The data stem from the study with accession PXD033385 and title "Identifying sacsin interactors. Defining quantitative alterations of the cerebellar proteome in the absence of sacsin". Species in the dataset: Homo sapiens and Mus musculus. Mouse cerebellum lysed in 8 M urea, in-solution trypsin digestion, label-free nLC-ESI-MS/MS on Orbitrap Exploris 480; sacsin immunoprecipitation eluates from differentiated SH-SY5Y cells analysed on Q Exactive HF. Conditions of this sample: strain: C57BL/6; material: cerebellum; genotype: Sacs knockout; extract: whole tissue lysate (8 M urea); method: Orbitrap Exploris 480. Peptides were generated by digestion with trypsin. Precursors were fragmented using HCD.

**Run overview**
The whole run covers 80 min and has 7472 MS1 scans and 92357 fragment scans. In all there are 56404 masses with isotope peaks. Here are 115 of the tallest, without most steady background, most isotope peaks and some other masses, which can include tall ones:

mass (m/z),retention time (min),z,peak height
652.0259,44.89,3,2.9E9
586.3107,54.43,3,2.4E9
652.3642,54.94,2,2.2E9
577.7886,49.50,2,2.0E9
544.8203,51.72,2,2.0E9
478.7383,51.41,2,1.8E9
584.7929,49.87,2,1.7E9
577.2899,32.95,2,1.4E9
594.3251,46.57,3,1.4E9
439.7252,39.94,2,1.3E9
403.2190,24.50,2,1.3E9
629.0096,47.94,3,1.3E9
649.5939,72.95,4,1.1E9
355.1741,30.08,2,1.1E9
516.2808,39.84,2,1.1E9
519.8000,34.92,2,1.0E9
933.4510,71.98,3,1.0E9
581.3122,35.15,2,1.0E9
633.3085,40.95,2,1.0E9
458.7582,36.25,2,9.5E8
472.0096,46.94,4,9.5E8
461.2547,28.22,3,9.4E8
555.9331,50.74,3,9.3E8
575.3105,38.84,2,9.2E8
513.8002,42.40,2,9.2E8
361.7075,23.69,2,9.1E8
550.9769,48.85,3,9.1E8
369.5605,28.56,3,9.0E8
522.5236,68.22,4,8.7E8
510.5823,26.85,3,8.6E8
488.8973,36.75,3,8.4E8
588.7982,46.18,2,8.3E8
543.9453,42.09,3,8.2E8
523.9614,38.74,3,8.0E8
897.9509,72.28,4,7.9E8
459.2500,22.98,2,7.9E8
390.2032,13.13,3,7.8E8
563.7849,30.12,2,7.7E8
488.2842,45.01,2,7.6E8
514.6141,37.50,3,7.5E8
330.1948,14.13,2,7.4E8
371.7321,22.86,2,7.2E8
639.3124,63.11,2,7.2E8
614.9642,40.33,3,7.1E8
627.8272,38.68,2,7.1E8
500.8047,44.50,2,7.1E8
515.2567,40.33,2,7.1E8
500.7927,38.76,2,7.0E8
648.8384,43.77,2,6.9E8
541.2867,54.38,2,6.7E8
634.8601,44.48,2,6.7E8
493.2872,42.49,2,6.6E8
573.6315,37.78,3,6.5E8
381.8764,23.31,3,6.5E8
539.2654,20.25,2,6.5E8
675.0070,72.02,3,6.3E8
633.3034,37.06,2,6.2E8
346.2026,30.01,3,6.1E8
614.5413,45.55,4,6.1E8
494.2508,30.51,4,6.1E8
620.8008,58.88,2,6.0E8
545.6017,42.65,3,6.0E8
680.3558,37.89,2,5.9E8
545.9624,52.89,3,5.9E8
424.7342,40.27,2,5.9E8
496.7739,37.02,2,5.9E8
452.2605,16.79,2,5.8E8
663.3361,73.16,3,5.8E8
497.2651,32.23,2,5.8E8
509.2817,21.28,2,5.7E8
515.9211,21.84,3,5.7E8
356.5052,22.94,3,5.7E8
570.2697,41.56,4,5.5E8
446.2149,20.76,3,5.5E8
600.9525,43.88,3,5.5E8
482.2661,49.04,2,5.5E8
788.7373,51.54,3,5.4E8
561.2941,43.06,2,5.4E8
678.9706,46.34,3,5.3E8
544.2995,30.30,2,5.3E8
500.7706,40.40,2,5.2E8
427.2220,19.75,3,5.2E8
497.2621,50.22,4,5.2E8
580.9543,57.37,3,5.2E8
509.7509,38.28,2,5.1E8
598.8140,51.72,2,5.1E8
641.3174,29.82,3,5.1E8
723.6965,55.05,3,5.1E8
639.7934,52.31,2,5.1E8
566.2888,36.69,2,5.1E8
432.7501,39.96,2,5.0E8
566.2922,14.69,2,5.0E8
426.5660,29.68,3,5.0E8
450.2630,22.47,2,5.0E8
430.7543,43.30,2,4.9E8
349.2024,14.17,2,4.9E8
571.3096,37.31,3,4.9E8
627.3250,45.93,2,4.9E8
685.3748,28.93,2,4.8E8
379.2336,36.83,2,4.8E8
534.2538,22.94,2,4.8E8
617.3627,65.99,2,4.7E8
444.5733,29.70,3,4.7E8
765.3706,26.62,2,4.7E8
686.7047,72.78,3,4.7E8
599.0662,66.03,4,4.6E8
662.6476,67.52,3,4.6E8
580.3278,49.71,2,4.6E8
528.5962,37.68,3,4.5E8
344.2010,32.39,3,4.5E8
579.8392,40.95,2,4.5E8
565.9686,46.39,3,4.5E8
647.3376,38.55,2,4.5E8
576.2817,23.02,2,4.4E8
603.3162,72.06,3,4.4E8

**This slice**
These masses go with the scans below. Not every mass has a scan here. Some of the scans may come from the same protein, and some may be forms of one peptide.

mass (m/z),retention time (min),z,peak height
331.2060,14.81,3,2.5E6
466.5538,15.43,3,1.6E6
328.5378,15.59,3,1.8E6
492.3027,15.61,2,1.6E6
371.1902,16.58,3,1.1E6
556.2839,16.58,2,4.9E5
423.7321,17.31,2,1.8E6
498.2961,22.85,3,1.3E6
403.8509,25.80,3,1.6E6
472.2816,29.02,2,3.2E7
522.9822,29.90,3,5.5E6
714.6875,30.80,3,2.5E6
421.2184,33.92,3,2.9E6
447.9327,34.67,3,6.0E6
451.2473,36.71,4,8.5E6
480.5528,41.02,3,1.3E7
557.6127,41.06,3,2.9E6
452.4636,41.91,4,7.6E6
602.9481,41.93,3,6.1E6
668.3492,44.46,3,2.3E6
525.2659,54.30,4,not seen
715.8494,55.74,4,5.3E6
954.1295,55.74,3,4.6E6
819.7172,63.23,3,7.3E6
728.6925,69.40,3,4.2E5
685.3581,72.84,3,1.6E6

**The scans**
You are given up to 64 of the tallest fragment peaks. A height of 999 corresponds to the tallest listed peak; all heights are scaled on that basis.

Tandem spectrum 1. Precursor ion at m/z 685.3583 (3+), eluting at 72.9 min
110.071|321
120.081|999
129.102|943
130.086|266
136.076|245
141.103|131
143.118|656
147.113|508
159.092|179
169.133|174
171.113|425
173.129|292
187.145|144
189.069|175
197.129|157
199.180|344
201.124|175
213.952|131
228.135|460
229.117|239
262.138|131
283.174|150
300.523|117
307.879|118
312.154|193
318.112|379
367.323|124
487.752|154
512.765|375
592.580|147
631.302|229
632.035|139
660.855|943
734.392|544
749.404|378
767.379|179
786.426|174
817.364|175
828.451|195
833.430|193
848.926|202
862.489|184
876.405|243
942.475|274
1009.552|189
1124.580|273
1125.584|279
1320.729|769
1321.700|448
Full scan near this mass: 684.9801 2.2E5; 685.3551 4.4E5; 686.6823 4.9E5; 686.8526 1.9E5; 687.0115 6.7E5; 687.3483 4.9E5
Assigned peaks: 147.11 y1 | 749.40 y5 | 862.49 y6 | 1009.55 y7 | 1124.58 y8 | 1320.73 y10 | 660.86 y10^2 | 734.39 y11^2 | 942.48 y15^2 | 171.11 b2 | 228.14 b3 | 129.10 y1-18 | 130.09 y1-17 | 143.12 a2 | 169.13 internal PV-28 | 189.07 internal GM | 197.13 internal PV | 201.12 internal EV-28 | 229.12 internal EV | 312.15 internal PVD | 318.11 internal GME | 120.08 Imm-F | 136.08 Imm-Y | 159.09 Imm-W | 1125.58 y8 M+1
Putative peptide: GLGMEVFPVDFIYRPWK
Reliability: 99%

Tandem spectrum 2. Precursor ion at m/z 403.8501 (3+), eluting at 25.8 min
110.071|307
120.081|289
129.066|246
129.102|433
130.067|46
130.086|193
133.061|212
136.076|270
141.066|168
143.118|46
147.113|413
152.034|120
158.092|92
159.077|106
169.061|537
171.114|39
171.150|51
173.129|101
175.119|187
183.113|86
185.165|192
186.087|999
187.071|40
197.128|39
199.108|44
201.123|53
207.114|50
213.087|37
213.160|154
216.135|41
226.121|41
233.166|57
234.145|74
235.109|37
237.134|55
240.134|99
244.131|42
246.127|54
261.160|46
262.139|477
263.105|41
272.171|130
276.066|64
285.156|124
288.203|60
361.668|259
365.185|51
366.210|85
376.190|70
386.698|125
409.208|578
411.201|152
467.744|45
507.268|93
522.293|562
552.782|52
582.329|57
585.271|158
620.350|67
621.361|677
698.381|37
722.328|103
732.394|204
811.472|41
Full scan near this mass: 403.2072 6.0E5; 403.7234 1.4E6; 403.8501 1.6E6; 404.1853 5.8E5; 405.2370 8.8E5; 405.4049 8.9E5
Assigned peaks: 147.11 y1 | 234.15 y2 | 365.19 y3 | 585.27 y5 | 722.33 y6 | 361.67 y6^2 | 411.20 y7^2 | 467.74 y8^2 | 276.07 b2 | 129.10 y1-18 | 130.09 y1-17 | 216.14 y2-18 | 110.07 Imm-H | 136.08 Imm-Y
Putative peptide: DC(cam)IVHGYMSK
Reliability: 99%
Probably co-isolated: GQVLFDK [z=2] - 186.09 b2 | 262.14 y2 | 285.16 b3 | 409.21 y3 | 522.29 y4 | 621.36 y5

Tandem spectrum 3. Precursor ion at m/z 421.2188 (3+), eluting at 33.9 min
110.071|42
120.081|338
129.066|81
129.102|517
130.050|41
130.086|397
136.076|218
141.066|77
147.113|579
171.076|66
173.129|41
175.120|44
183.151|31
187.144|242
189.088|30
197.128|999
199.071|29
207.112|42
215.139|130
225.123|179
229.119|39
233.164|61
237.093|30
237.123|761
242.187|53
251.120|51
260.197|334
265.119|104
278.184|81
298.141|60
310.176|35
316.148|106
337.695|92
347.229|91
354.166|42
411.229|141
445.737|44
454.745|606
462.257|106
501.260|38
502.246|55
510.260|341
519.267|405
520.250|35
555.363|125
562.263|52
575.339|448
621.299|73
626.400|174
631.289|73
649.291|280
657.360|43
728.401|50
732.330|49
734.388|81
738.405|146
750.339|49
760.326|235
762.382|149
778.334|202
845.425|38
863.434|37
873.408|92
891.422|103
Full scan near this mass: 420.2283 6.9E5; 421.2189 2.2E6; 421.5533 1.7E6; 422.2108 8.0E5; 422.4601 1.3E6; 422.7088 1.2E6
Assigned peaks: 147.11 y1 | 260.20 y2 | 337.70 y5^2 | 411.23 y6^2 | 454.75 y7^2 | 519.27 y8^2 | 225.12 b2 | 354.17 b3 | 873.41 b7 | 129.10 y1-18 | 130.09 y1-17 | 242.19 y2-18 | 501.26 y4-17 | 657.36 y5-17 | 445.74 y7-18^2 | 510.26 y8-18^2 | 207.11 b2-18 | 197.13 a2 | 520.25 internal ESFR | 562.26 internal FREE | 120.08 Imm-F
Putative peptide: (pyro)-ELESFREELK
Reliability: 70%

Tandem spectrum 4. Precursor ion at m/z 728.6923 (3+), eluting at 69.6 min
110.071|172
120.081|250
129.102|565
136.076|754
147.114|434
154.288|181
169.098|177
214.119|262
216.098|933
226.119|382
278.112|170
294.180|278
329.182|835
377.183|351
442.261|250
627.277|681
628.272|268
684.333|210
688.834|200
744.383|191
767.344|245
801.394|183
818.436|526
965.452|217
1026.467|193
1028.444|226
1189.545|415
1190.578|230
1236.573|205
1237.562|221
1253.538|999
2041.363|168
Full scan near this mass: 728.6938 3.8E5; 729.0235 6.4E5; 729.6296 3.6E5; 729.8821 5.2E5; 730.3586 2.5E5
Assigned peaks: 147.11 y1 | 294.18 y2 | 767.34 y6 | 1028.44 y8 | 1253.54 y10 | 627.28 y10^2 | 216.10 b2 | 329.18 b3 | 442.26 b4 | 818.44 b7 | 129.10 y1-18 | 1189.55 y10-64 | 214.12 internal VN | 226.12 internal PQ | 278.11 internal NY | 377.18 internal VNY | 120.08 Imm-F | 136.08 Imm-Y
Putative peptide: TNLIVNYLPQNM(ox)TQDEFK
Reliability: 99%

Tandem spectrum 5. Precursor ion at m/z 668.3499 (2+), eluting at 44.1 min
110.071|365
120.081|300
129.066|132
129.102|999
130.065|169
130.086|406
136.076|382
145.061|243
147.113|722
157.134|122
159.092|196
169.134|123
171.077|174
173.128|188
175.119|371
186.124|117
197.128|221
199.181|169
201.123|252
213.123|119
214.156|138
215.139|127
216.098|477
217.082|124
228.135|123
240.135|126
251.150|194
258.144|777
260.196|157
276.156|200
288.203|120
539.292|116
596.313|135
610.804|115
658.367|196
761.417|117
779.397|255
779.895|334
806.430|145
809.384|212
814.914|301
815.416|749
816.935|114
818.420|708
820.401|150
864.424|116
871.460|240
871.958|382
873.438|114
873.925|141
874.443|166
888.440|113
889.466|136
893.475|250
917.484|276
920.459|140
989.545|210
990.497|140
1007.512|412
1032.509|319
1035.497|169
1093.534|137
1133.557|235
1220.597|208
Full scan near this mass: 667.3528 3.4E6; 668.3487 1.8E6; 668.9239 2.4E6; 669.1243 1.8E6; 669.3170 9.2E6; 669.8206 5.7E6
Assigned peaks: 147.11 y1 | 260.20 y2 | 806.43 y7 | 893.48 y8 | 1007.51 y9 | 145.06 b2 | 216.10 b3 | 129.10 y1-18 | 130.09 y1-17 | 990.50 y9-17 | 120.08 Imm-F
Putative peptide: SGALNSNDAFVLK
Reliability: 99%

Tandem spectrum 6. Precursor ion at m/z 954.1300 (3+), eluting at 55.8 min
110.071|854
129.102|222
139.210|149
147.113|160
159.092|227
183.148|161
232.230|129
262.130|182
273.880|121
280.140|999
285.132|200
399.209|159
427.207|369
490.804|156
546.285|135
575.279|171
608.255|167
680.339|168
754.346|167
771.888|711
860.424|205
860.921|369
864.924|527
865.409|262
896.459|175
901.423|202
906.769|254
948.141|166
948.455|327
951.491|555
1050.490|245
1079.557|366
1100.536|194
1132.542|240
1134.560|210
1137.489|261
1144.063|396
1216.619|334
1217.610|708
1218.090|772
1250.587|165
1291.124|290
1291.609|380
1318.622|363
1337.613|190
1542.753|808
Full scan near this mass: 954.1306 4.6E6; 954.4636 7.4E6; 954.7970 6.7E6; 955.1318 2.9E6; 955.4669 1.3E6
Assigned peaks: 680.34 y6 | 951.49 y9 | 1079.56 y10 | 1216.62 y11 | 1542.75 y14 | 771.89 y14^2 | 864.92 y15^2 | 1100.54 y19^2 | 1144.06 y20^2 | 1217.61 y21^2 | 1291.12 y22^2 | 906.77 y23^3 | 280.14 b3 | 427.21 b4 | 1132.54 b10 | 1318.62 b11 | 1134.56 b20^2 | 262.13 b3-18 | 948.14 precursor-18^3 | 948.46 precursor-17^3 | 285.13 internal HF | 110.07 Imm-H | 159.09 Imm-W
Putative peptide: AAHFFSTLQEWPQTHQASISYTGPR
Reliability: 90%

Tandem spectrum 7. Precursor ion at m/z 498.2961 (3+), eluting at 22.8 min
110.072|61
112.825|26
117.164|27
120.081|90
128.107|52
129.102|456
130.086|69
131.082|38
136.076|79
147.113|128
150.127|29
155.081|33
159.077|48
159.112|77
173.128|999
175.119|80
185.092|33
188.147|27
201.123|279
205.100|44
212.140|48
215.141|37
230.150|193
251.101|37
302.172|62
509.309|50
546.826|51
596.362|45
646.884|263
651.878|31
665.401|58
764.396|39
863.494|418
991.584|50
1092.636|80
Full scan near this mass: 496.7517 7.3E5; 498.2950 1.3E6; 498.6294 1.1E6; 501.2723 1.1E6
Assigned peaks: 147.11 y1 | 509.31 y4 | 665.40 y6 | 863.49 y8 | 991.58 y9 | 1092.64 y10 | 546.83 y10^2 | 596.36 y11^2 | 646.88 y12^2 | 201.12 b2 | 302.17 b3 | 129.10 y1-18 | 130.09 y1-17 | 173.13 a2 | 131.08 internal TG-28 | 159.08 internal TG | 212.14 internal TK-18 | 230.15 internal TK | 120.08 Imm-F
Putative peptide: TVTVTKPTGVSFKK
Reliability: 99%

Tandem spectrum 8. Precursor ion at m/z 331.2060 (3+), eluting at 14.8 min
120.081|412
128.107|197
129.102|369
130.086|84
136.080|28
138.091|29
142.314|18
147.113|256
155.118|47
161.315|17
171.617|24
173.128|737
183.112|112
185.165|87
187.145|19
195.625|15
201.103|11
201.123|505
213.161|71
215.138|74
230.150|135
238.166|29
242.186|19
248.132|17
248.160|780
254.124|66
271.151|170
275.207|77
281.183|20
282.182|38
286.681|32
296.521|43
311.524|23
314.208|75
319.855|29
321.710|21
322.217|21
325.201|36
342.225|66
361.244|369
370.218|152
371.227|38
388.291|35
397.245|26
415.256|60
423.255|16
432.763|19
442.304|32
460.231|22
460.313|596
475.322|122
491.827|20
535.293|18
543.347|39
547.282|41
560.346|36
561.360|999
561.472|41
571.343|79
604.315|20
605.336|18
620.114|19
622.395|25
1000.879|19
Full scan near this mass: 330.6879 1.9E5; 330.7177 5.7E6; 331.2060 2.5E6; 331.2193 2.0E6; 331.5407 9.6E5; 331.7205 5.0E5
Assigned peaks: 147.11 y1 | 275.21 y2 | 388.29 y3 | 475.32 y4 | 238.17 y4^2 | 622.40 y5 | 271.15 b2 | 136.08 b2^2 | 370.22 b3 | 604.32 b5 | 423.26 b7^2 | 129.10 y1-18 | 130.09 y1-17 | 254.12 b2-17 | 342.23 a3 | 325.20 precursor-18^3 | 120.08 Imm-F
Putative peptide: NRVFSLKK
Reliability: 99%

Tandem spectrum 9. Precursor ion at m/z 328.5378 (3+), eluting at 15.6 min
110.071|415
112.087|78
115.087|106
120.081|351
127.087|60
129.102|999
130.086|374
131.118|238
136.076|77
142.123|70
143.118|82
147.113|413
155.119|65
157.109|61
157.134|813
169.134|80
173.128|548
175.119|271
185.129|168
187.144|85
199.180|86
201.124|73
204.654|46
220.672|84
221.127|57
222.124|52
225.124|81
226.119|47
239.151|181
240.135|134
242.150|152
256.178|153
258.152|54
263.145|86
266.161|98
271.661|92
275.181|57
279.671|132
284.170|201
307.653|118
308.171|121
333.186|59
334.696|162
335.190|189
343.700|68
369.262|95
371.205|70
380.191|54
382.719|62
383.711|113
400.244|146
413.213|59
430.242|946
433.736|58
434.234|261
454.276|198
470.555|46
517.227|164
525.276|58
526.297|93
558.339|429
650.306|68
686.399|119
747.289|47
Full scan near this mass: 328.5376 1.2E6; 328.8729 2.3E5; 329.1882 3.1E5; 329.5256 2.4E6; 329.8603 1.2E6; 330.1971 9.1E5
Assigned peaks: 175.12 y1 | 333.19 y3 | 430.24 y4 | 558.34 y5 | 279.67 y5^2 | 686.40 y6 | 343.70 y6^2 | 400.24 y7^2 | 185.13 b2 | 157.11 y1-18 | 413.21 y4-17 | 334.70 y6-18^2 | 335.19 y6-17^2 | 157.13 a2 | 112.09 Imm-R-17
Putative peptide: ALLQKPSAR
Reliability: 99%

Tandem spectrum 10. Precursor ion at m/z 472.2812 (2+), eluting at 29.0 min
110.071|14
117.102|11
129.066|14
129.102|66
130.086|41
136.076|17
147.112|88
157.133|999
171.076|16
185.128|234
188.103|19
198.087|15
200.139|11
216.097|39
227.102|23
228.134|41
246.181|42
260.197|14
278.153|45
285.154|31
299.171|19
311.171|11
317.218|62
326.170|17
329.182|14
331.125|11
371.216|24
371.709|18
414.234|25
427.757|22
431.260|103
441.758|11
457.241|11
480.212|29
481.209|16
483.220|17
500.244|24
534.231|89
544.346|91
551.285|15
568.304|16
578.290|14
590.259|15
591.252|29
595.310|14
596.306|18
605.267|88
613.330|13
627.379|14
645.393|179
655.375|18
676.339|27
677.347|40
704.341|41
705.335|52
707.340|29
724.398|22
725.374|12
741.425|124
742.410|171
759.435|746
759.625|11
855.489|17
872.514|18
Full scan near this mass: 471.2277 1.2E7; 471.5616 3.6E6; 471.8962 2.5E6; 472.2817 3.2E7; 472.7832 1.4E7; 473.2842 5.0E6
Assigned peaks: 147.11 y1 | 260.20 y2 | 317.22 y3 | 431.26 y4 | 544.35 y5 | 645.39 y6 | 759.44 y7 | 872.51 y8 | 185.13 b2 | 299.17 b3 | 129.10 y1-18 | 130.09 y1-17 | 414.23 y4-17 | 627.38 y6-18 | 741.43 y7-18 | 742.41 y7-17 | 371.22 y7-18^2 | 371.71 y7-17^2 | 855.49 y8-17 | 427.76 y8-18^2 | 157.13 a2 | 188.10 internal NT-28 | 198.09 internal NT-18 | 200.14 internal IN-28 | 216.10 internal NT | 228.13 internal IN | 285.15 internal LNG | 311.17 internal INT-18 | 329.18 internal INT
Putative peptide: AINTLNGLK
Reliability: 99%
Probably co-isolated: RFDDAVVQSDMK [z=3] - 278.15 y2 | 480.21 y4 | 534.23 b4 | 605.27 b5 | 707.34 y6

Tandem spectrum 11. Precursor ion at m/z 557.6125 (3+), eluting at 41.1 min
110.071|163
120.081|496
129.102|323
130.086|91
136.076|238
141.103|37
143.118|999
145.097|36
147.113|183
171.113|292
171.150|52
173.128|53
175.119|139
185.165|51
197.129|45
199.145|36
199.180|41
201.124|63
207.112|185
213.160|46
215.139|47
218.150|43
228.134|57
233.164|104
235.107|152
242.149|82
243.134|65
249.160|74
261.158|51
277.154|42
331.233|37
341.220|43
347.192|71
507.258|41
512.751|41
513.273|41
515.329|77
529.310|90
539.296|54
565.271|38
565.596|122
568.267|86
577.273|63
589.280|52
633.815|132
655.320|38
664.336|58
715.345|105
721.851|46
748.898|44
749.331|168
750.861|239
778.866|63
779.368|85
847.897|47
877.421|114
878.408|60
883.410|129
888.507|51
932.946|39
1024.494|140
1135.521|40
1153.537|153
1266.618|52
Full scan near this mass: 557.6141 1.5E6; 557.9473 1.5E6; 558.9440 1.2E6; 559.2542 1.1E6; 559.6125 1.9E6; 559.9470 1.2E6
Assigned peaks: 147.11 y1 | 347.19 y3 | 749.33 y7 | 877.42 y8 | 1024.49 y9 | 512.75 y9^2 | 1153.54 y10 | 577.27 y10^2 | 1266.62 y11 | 633.82 y11^2 | 715.35 y12^2 | 750.86 y13^2 | 171.11 b2 | 242.15 b3 | 129.10 y1-18 | 130.09 y1-17 | 1135.52 y10-18 | 568.27 y10-18^2 | 143.12 a2 | 207.11 internal AY-28 | 215.14 internal IE-28 | 235.11 internal AY | 243.13 internal IE | 249.16 internal YI-28 | 277.15 internal YI | 120.08 Imm-F | 136.08 Imm-Y
Putative peptide: GIAYIEFKSEADAEK
Reliability: 98%

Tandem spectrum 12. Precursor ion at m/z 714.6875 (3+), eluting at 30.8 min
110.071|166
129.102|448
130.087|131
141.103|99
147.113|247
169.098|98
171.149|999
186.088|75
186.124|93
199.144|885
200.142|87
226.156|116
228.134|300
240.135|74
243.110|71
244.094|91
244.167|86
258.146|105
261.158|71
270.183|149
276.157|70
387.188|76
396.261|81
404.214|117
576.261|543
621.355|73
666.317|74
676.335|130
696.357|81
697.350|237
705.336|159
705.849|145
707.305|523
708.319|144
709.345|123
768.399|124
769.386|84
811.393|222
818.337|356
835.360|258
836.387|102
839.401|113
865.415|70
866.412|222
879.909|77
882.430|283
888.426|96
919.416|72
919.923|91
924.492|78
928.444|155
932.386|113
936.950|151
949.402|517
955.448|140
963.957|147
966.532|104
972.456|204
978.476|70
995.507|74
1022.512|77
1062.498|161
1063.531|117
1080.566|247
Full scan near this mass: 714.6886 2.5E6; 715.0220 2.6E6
Assigned peaks: 147.11 y1 | 276.16 y2 | 404.21 y3 | 576.26 y5 | 707.31 y6 | 835.36 y7 | 949.40 y8 | 1062.50 y9 | 888.43 y15^2 | 936.95 y16^2 | 972.46 y17^2 | 199.14 b2 | 270.18 b3 | 966.53 b9 | 1080.57 b10 | 129.10 y1-18 | 130.09 y1-17 | 258.15 y2-18 | 387.19 y3-17 | 818.34 y7-17 | 932.39 y8-17 | 879.91 y15-17^2 | 928.44 y16-17^2 | 963.96 y17-17^2 | 1063.53 b10-17 | 171.15 a2 | 141.10 internal AP-28 | 169.10 internal AP | 226.16 internal PK | 228.13 internal NL | 243.11 internal NQ | 244.09 internal EN | 396.26 internal VAPK | 697.35 internal PKVENE
Putative peptide: VVAPKVENENLNQMGDQEK
Reliability: 99%

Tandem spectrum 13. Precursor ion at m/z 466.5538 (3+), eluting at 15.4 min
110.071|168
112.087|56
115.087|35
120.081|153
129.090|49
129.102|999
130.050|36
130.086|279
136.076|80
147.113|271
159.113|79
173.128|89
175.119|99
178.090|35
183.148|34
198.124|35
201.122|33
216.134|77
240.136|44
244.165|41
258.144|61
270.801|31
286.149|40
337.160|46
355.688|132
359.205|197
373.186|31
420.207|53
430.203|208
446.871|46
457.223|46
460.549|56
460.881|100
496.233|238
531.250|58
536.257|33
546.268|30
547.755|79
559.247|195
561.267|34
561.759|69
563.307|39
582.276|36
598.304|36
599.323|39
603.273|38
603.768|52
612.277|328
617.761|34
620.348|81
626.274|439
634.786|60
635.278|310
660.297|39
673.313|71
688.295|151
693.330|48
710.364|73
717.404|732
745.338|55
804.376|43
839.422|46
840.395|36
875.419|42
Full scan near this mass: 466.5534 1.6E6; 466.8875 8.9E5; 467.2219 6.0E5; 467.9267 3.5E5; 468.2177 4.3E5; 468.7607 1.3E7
Assigned peaks: 147.11 y1 | 563.31 y4 | 710.36 y5 | 355.69 y5^2 | 839.42 y6 | 420.21 y6^2 | 286.15 b2 | 373.19 b3 | 430.20 b4 | 559.25 b5 | 688.30 b6 | 496.23 b8^2 | 561.76 b9^2 | 626.27 b10^2 | 129.10 y1-18 | 130.09 y1-17 | 258.14 y2-18 | 546.27 y4-17 | 693.33 y5-17 | 547.76 y9-18^2 | 612.28 y10-18^2 | 178.09 b3-18^2 | 617.76 b10-17^2 | 531.25 a5 | 660.30 a6 | 460.55 precursor-18^3 | 460.88 precursor-17^3 | 112.09 Imm-R-17 | 120.08 Imm-F
Putative peptide: RESGEEFRMEK
Reliability: 99%

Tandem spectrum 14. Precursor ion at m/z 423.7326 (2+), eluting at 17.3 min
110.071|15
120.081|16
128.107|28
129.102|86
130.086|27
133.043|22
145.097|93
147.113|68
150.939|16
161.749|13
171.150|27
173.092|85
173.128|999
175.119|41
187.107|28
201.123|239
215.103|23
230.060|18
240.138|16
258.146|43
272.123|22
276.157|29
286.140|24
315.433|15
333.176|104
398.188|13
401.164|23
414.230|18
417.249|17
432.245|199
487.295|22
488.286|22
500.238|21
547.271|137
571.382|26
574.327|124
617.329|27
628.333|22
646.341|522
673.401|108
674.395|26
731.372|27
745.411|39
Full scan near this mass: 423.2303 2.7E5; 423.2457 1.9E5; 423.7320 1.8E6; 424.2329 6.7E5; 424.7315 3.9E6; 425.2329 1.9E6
Assigned peaks: 147.11 y1 | 276.16 y2 | 333.18 y3 | 432.25 y4 | 547.27 y5 | 646.34 y6 | 745.41 y7 | 201.12 b2 | 129.10 y1-18 | 130.09 y1-17 | 258.15 y2-18 | 414.23 y4-18 | 628.33 y6-18 | 173.13 a2 | 187.11 internal VD-28 | 215.10 internal VD | 272.12 internal DVG | 286.14 internal VGE | 401.16 internal DVGE
Putative peptide: TVVDVGEK
Reliability: 99%

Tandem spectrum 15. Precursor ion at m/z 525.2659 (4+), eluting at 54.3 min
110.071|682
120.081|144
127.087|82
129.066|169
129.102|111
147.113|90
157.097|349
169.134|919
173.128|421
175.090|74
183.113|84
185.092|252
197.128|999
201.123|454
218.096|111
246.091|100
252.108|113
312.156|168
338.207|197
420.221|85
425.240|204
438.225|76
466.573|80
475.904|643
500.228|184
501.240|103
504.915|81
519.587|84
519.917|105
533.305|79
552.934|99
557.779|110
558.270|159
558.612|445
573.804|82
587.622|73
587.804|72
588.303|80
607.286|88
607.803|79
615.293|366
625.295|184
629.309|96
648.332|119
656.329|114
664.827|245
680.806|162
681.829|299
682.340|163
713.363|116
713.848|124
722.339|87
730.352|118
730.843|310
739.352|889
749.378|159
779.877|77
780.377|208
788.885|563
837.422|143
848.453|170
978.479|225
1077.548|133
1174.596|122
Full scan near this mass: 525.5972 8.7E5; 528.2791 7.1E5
Assigned peaks: 500.23 y4 | 625.30 y10^2 | 739.35 y12^2 | 788.89 y13^2 | 837.42 y14^2 | 558.61 y14^3 | 587.62 y15^3 | 338.21 b3 | 425.24 b4 | 730.35 y12-18^2 | 730.84 y12-17^2 | 779.88 y13-18^2 | 780.38 y13-17^2 | 197.13 a2 | 157.10 internal SP-28 | 173.13 internal LS-28 | 183.11 internal LS-18 | 185.09 internal SP | 201.12 internal LS | 218.10 internal NM-28 | 246.09 internal NM | 252.11 internal NH | 312.16 internal PVD | 110.07 Imm-H
Putative peptide: (pyro)-EILSPVDIIDRNNHHNMV
Reliability: 40%

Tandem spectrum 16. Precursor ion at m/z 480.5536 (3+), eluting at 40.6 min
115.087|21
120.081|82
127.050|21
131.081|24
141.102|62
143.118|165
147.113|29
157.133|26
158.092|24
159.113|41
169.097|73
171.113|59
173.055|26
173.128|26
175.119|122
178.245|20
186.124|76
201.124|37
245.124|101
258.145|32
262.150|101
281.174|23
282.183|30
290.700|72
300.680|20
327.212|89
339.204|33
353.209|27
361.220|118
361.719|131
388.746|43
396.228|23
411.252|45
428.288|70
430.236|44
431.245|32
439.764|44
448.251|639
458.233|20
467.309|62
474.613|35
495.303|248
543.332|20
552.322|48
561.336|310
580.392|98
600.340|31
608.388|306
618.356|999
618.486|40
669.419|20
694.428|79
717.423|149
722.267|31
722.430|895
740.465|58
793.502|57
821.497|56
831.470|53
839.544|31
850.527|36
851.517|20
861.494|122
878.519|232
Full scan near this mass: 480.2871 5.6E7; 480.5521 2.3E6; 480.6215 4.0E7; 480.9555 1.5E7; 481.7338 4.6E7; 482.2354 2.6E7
Assigned peaks: no assignments
Putative peptide: unknown

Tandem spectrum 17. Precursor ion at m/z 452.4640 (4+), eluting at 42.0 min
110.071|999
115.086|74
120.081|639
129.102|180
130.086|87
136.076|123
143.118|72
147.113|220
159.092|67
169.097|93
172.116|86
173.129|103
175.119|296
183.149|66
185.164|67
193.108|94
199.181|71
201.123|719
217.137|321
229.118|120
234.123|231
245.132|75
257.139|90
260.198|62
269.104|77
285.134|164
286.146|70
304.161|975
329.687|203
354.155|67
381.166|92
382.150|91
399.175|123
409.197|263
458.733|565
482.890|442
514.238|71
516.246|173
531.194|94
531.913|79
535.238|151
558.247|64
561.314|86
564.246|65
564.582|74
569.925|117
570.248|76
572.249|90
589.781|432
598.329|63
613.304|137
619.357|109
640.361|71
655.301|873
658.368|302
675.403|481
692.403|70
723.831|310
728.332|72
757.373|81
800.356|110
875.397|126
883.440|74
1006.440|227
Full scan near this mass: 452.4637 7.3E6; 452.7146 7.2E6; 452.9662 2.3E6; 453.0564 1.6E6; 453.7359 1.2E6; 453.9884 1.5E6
Assigned peaks: 175.12 y1 | 304.16 y2 | 409.20 y7^2 | 458.73 y8^2 | 516.25 y9^2 | 589.78 y10^2 | 655.30 y11^2 | 723.83 y12^2 | 482.89 y12^3 | 531.91 y13^3 | 569.93 y14^3 | 257.14 internal FH-28 | 269.10 internal HM | 285.13 internal FH | 399.18 internal NFH | 110.07 Imm-H | 120.08 Imm-F
Putative peptide: VNFHMFDVGGQRDER
Reliability: 99%

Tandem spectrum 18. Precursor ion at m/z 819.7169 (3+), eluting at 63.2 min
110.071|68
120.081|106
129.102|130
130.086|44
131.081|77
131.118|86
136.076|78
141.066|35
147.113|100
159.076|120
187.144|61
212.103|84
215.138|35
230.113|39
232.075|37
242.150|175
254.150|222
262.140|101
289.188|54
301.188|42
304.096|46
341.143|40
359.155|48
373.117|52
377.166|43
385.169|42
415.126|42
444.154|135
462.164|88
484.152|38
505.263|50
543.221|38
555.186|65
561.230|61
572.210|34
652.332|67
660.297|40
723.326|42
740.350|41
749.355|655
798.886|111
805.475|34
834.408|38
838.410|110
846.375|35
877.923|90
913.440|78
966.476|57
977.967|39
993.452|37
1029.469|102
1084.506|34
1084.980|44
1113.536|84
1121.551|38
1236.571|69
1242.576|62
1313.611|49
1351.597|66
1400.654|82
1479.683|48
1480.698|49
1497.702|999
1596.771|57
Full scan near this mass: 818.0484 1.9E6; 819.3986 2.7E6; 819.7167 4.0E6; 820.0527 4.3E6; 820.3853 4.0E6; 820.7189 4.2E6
Assigned peaks: 147.11 y1 | 262.14 y2 | 377.17 y3 | 505.26 y4 | 652.33 y5 | 838.41 y6 | 966.48 y7 | 1113.54 y8 | 1242.58 y9 | 1313.61 y10 | 1400.65 y11 | 1497.70 y12 | 749.36 y12^2 | 1596.77 y13 | 798.89 y13^2 | 834.41 y14^2 | 877.92 y15^2 | 913.44 y16^2 | 977.97 y17^2 | 1029.47 y18^2 | 159.08 b2 | 129.10 y1-18 | 130.09 y1-17 | 359.16 y3-18 | 1479.68 y12-18 | 740.35 y12-18^2 | 1084.98 y19-17^2 | 141.07 b2-18 | 254.15 b3-18 | 131.08 a2 | 187.14 internal TL-28 | 212.10 internal ASA-18 | 215.14 internal TL | 230.11 internal ASA | 232.08 internal QC | 242.15 internal LQ | 304.10 internal CEA | 385.17 internal PSAE | 660.30 internal PSAEFQ | 120.08 Imm-F | 1480.70 y12-18 M+1
Putative peptide: GTLQCEASAVPSAEFQWFKDDK
Reliability: 99%

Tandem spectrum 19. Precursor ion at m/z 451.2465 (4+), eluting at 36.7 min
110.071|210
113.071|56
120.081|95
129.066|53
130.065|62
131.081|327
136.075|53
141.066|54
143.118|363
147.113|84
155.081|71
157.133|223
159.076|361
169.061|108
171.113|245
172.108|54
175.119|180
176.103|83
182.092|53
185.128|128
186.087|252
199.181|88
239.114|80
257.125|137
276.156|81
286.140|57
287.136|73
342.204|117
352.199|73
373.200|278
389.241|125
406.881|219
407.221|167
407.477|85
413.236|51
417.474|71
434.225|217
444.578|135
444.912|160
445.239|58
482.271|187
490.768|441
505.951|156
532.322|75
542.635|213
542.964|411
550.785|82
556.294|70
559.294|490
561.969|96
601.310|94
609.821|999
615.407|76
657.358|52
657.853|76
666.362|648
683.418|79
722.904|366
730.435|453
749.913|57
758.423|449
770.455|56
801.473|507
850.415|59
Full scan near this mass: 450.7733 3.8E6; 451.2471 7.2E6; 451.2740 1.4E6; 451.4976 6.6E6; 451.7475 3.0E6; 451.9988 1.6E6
Assigned peaks: 175.12 y1 | 434.23 y7^2 | 490.77 y8^2 | 559.29 y9^2 | 373.20 y9^3 | 609.82 y10^2 | 406.88 y10^3 | 666.36 y11^2 | 444.58 y11^3 | 722.90 y12^2 | 482.27 y12^3 | 758.42 y13^2 | 505.95 y13^3 | 159.08 b2 | 287.14 b3 | 850.42 y7-17 | 550.79 y9-17^2 | 601.31 y10-17^2 | 657.85 y11-17^2 | 749.91 y13-17^2 | 141.07 b2-18 | 131.08 a2 | 157.13 internal AL-28 | 185.13 internal AL | 186.09 internal GQ | 239.11 internal TH | 257.13 internal GQA | 352.20 internal LTH | 110.07 Imm-H | 136.08 Imm-Y | 444.91 y11^3 M+1
Putative peptide: TGQALLTHLYQSSARR
Reliability: 99%
Probably co-isolated: VADLILEK [z=2] - 147.11 y1 | 171.11 b2 | 276.16 y2 | 286.14 b3 | 389.24 y3 | 615.41 y5 | 730.44 y6 | 801.47 y7

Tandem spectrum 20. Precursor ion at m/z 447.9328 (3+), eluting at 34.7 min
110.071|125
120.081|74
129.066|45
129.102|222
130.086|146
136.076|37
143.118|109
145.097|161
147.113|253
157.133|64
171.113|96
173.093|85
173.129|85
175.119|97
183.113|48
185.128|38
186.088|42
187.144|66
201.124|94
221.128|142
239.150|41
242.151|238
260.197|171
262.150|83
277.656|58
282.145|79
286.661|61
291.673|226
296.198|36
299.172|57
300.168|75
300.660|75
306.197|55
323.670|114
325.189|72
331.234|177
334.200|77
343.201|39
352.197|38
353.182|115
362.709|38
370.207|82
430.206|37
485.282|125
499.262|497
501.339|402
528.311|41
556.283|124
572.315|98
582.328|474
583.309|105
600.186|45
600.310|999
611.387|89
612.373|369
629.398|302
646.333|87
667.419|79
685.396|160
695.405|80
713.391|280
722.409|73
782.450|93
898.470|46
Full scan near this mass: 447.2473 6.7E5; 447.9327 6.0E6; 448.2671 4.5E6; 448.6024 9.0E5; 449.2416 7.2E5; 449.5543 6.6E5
Assigned peaks: 147.11 y1 | 260.20 y2 | 331.23 y3 | 501.34 y5 | 629.40 y6 | 499.26 b5 | 600.31 b6 | 300.66 b6^2 | 713.39 b7 | 898.47 b9 | 129.10 y1-18 | 130.09 y1-17 | 612.37 y6-17 | 239.15 b2-17 | 120.08 b2-17^2 | 572.32 a6 | 685.40 a7 | 129.07 internal AG | 143.12 internal GI-28 | 157.13 internal IA-28 | 171.11 internal GI | 185.13 internal IA | 186.09 internal QG | 242.15 internal LQ | 299.17 internal LQG | 370.21 internal QGIA
Putative peptide: VRAGDTLQGIALK
Reliability: 99%

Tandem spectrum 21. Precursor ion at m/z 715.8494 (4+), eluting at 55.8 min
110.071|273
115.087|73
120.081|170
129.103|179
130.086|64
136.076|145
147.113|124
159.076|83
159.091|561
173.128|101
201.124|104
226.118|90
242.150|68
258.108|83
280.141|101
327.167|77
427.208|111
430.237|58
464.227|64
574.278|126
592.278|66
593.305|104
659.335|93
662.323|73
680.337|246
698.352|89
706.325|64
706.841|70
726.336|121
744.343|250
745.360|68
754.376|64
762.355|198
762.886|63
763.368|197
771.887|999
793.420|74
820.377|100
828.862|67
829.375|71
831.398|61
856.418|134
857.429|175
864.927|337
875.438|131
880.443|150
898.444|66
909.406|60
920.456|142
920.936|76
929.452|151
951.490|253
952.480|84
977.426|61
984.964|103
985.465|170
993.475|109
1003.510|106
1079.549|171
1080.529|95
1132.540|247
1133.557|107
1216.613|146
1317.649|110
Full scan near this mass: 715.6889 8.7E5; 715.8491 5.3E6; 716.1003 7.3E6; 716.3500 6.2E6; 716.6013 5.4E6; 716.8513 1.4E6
The same neutral mass as scan 6, at another charge and at about the same time. Shared peaks include scan 6's b4, b10, y6, y9, y10, y11, y14^2 and y15^2.
Assigned peaks: 430.24 y4 | 593.31 y5 | 680.34 y6 | 793.42 y7 | 880.44 y8 | 951.49 y9 | 1079.55 y10 | 1216.61 y11 | 1317.65 y12 | 659.34 y12^2 | 771.89 y14^2 | 864.93 y15^2 | 929.45 y16^2 | 993.48 y17^2 | 280.14 b3 | 427.21 b4 | 574.28 b5 | 762.36 b7 | 875.44 b8 | 1003.51 b9 | 1132.54 b10 | 662.32 y6-18 | 762.89 y14-18^2 | 856.42 y15-17^2 | 920.46 y16-18^2 | 920.94 y16-17^2 | 984.96 y17-17^2 | 744.34 b7-18 | 857.43 b8-18 | 763.37 b13-18^2 | 115.09 a2 | 159.08 internal AS | 173.13 internal SI-28 | 201.12 internal SI | 226.12 internal PQ | 242.15 internal LQ | 258.11 internal QE | 327.17 internal PQT | 464.23 internal PQTH | 110.07 Imm-H | 120.08 Imm-F | 136.08 Imm-Y | 159.09 Imm-W | 985.47 y17-17^2 M+1
Putative peptide: AAHFFSTLQEWPQTHQASISYTGPR
Reliability: 99%

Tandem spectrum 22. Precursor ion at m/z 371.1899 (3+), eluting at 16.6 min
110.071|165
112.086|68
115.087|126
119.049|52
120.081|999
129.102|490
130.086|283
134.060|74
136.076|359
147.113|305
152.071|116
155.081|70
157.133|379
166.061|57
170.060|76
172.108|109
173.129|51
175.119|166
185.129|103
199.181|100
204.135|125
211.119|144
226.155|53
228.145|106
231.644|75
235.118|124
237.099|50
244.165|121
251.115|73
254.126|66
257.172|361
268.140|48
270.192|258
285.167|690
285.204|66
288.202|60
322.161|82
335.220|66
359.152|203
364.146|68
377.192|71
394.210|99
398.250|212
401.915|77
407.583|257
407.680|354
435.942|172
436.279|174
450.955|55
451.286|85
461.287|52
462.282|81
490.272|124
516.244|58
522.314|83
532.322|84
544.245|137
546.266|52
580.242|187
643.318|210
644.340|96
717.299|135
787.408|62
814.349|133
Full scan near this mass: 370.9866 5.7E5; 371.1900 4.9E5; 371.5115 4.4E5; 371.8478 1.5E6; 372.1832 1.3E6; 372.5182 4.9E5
Assigned peaks: 147.11 y1 | 204.14 y2 | 580.24 y5 | 717.30 y6 | 359.15 y6^2 | 814.35 y7 | 407.68 y7^2 | 185.13 b2 | 532.32 b5 | 129.10 y1-18 | 130.09 y1-17 | 157.13 a2 | 461.29 internal LIPH | 110.07 Imm-H
Putative peptide: ALIPHC(cam)SEGK
Reliability: 99%

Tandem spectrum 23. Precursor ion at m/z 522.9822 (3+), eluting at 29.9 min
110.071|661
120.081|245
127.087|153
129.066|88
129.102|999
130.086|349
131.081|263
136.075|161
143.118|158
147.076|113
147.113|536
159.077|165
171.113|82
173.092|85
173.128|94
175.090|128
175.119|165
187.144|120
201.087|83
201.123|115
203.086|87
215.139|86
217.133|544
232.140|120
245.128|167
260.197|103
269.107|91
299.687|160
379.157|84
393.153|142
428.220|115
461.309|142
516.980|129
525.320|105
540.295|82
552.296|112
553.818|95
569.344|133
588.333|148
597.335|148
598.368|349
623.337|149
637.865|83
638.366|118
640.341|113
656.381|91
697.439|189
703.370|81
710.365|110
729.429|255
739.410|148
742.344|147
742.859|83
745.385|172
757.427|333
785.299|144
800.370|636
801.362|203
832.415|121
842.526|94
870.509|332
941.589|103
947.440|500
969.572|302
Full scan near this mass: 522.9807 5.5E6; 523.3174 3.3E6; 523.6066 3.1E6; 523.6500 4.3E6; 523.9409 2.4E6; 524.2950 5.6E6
Assigned peaks: 147.11 y1 | 461.31 y4 | 598.37 y5 | 299.69 y5^2 | 697.44 y6 | 569.34 b5 | 656.38 b6 | 757.43 b7 | 870.51 b8 | 969.57 b9 | 553.82 b10^2 | 597.34 b11^2 | 129.10 y1-18 | 130.09 y1-17 | 638.37 b6-18 | 739.41 b7-18 | 588.33 b11-18^2 | 637.87 b12-18^2 | 729.43 a7 | 516.98 precursor-18^3 | 110.07 Imm-H
Putative peptide: DRLLASTLVHSVKK
Reliability: 99%

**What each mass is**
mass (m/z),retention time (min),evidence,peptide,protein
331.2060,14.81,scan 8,NRVFSLKK,Gpr158
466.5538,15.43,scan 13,RESGEEFRMEK,Lrpap1
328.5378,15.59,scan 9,ALLQKPSAR,Grm2
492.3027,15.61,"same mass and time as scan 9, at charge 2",ALLQKPSAR,Grm2
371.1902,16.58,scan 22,ALIPHC(cam)SEGK,Endod1
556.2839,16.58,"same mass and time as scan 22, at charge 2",ALIPHC(cam)SEGK,Endod1
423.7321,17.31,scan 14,TVVDVGEK,Ttc7b
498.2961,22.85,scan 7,TVTVTKPTGVSFKK,Cnot1
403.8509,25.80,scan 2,DC(cam)IVHGYMSK,Grk2
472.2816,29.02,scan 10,AINTLNGLK,Elavl3
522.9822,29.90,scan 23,DRLLASTLVHSVKK,Bclaf1
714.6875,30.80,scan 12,VVAPKVENENLNQMGDQEK,Gpr158
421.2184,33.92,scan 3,(pyro)-ELESFREELK (uncertain),"Lrpap1, if the peptide is right"
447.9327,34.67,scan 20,VRAGDTLQGIALK,Lysmd2
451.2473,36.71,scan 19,TGQALLTHLYQSSARR,Elavl3
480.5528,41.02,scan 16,no label,-
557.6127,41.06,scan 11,GIAYIEFKSEADAEK,Ncl
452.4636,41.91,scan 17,VNFHMFDVGGQRDER,Gnas (or a close relative)
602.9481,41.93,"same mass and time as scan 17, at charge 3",VNFHMFDVGGQRDER,Gnas (or a close relative)
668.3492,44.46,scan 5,SGALNSNDAFVLK,Gsn
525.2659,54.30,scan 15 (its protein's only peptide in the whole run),(pyro)-EILSPVDIIDRNNHHNMV (only a guess),"Plpp3, if the peptide is right (rests on one peptide)"
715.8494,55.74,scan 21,AAHFFSTLQEWPQTHQASISYTGPR,Agk
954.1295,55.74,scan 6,AAHFFSTLQEWPQTHQASISYTGPR,Agk
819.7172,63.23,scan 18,GTLQCEASAVPSAEFQWFKDDK,Ntm
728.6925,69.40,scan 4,TNLIVNYLPQNM(ox)TQDEFK,Elavl3
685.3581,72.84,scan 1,GLGMEVFPVDFIYRPWK,Cnot1

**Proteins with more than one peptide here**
- Scans 1 and 7: 2 peptides of CCR4-NOT transcription complex subunit 1 (Cnot1, Q6ZQ08). These scans cover residues 384-400 and 1050-1063 of its 2375 residues.
- Scans 4, 10 and 19: 3 peptides of ELAV-like protein 3 (Elavl3, Q60900). These scans cover residues 39-56, 96-104 and 210-225 of its 367 residues.
- Scans 8 and 12: 2 peptides of Metabotropic glycine receptor (Gpr158, Q8C419). These scans cover residues 809-816 and 1118-1136 of its 1200 residues.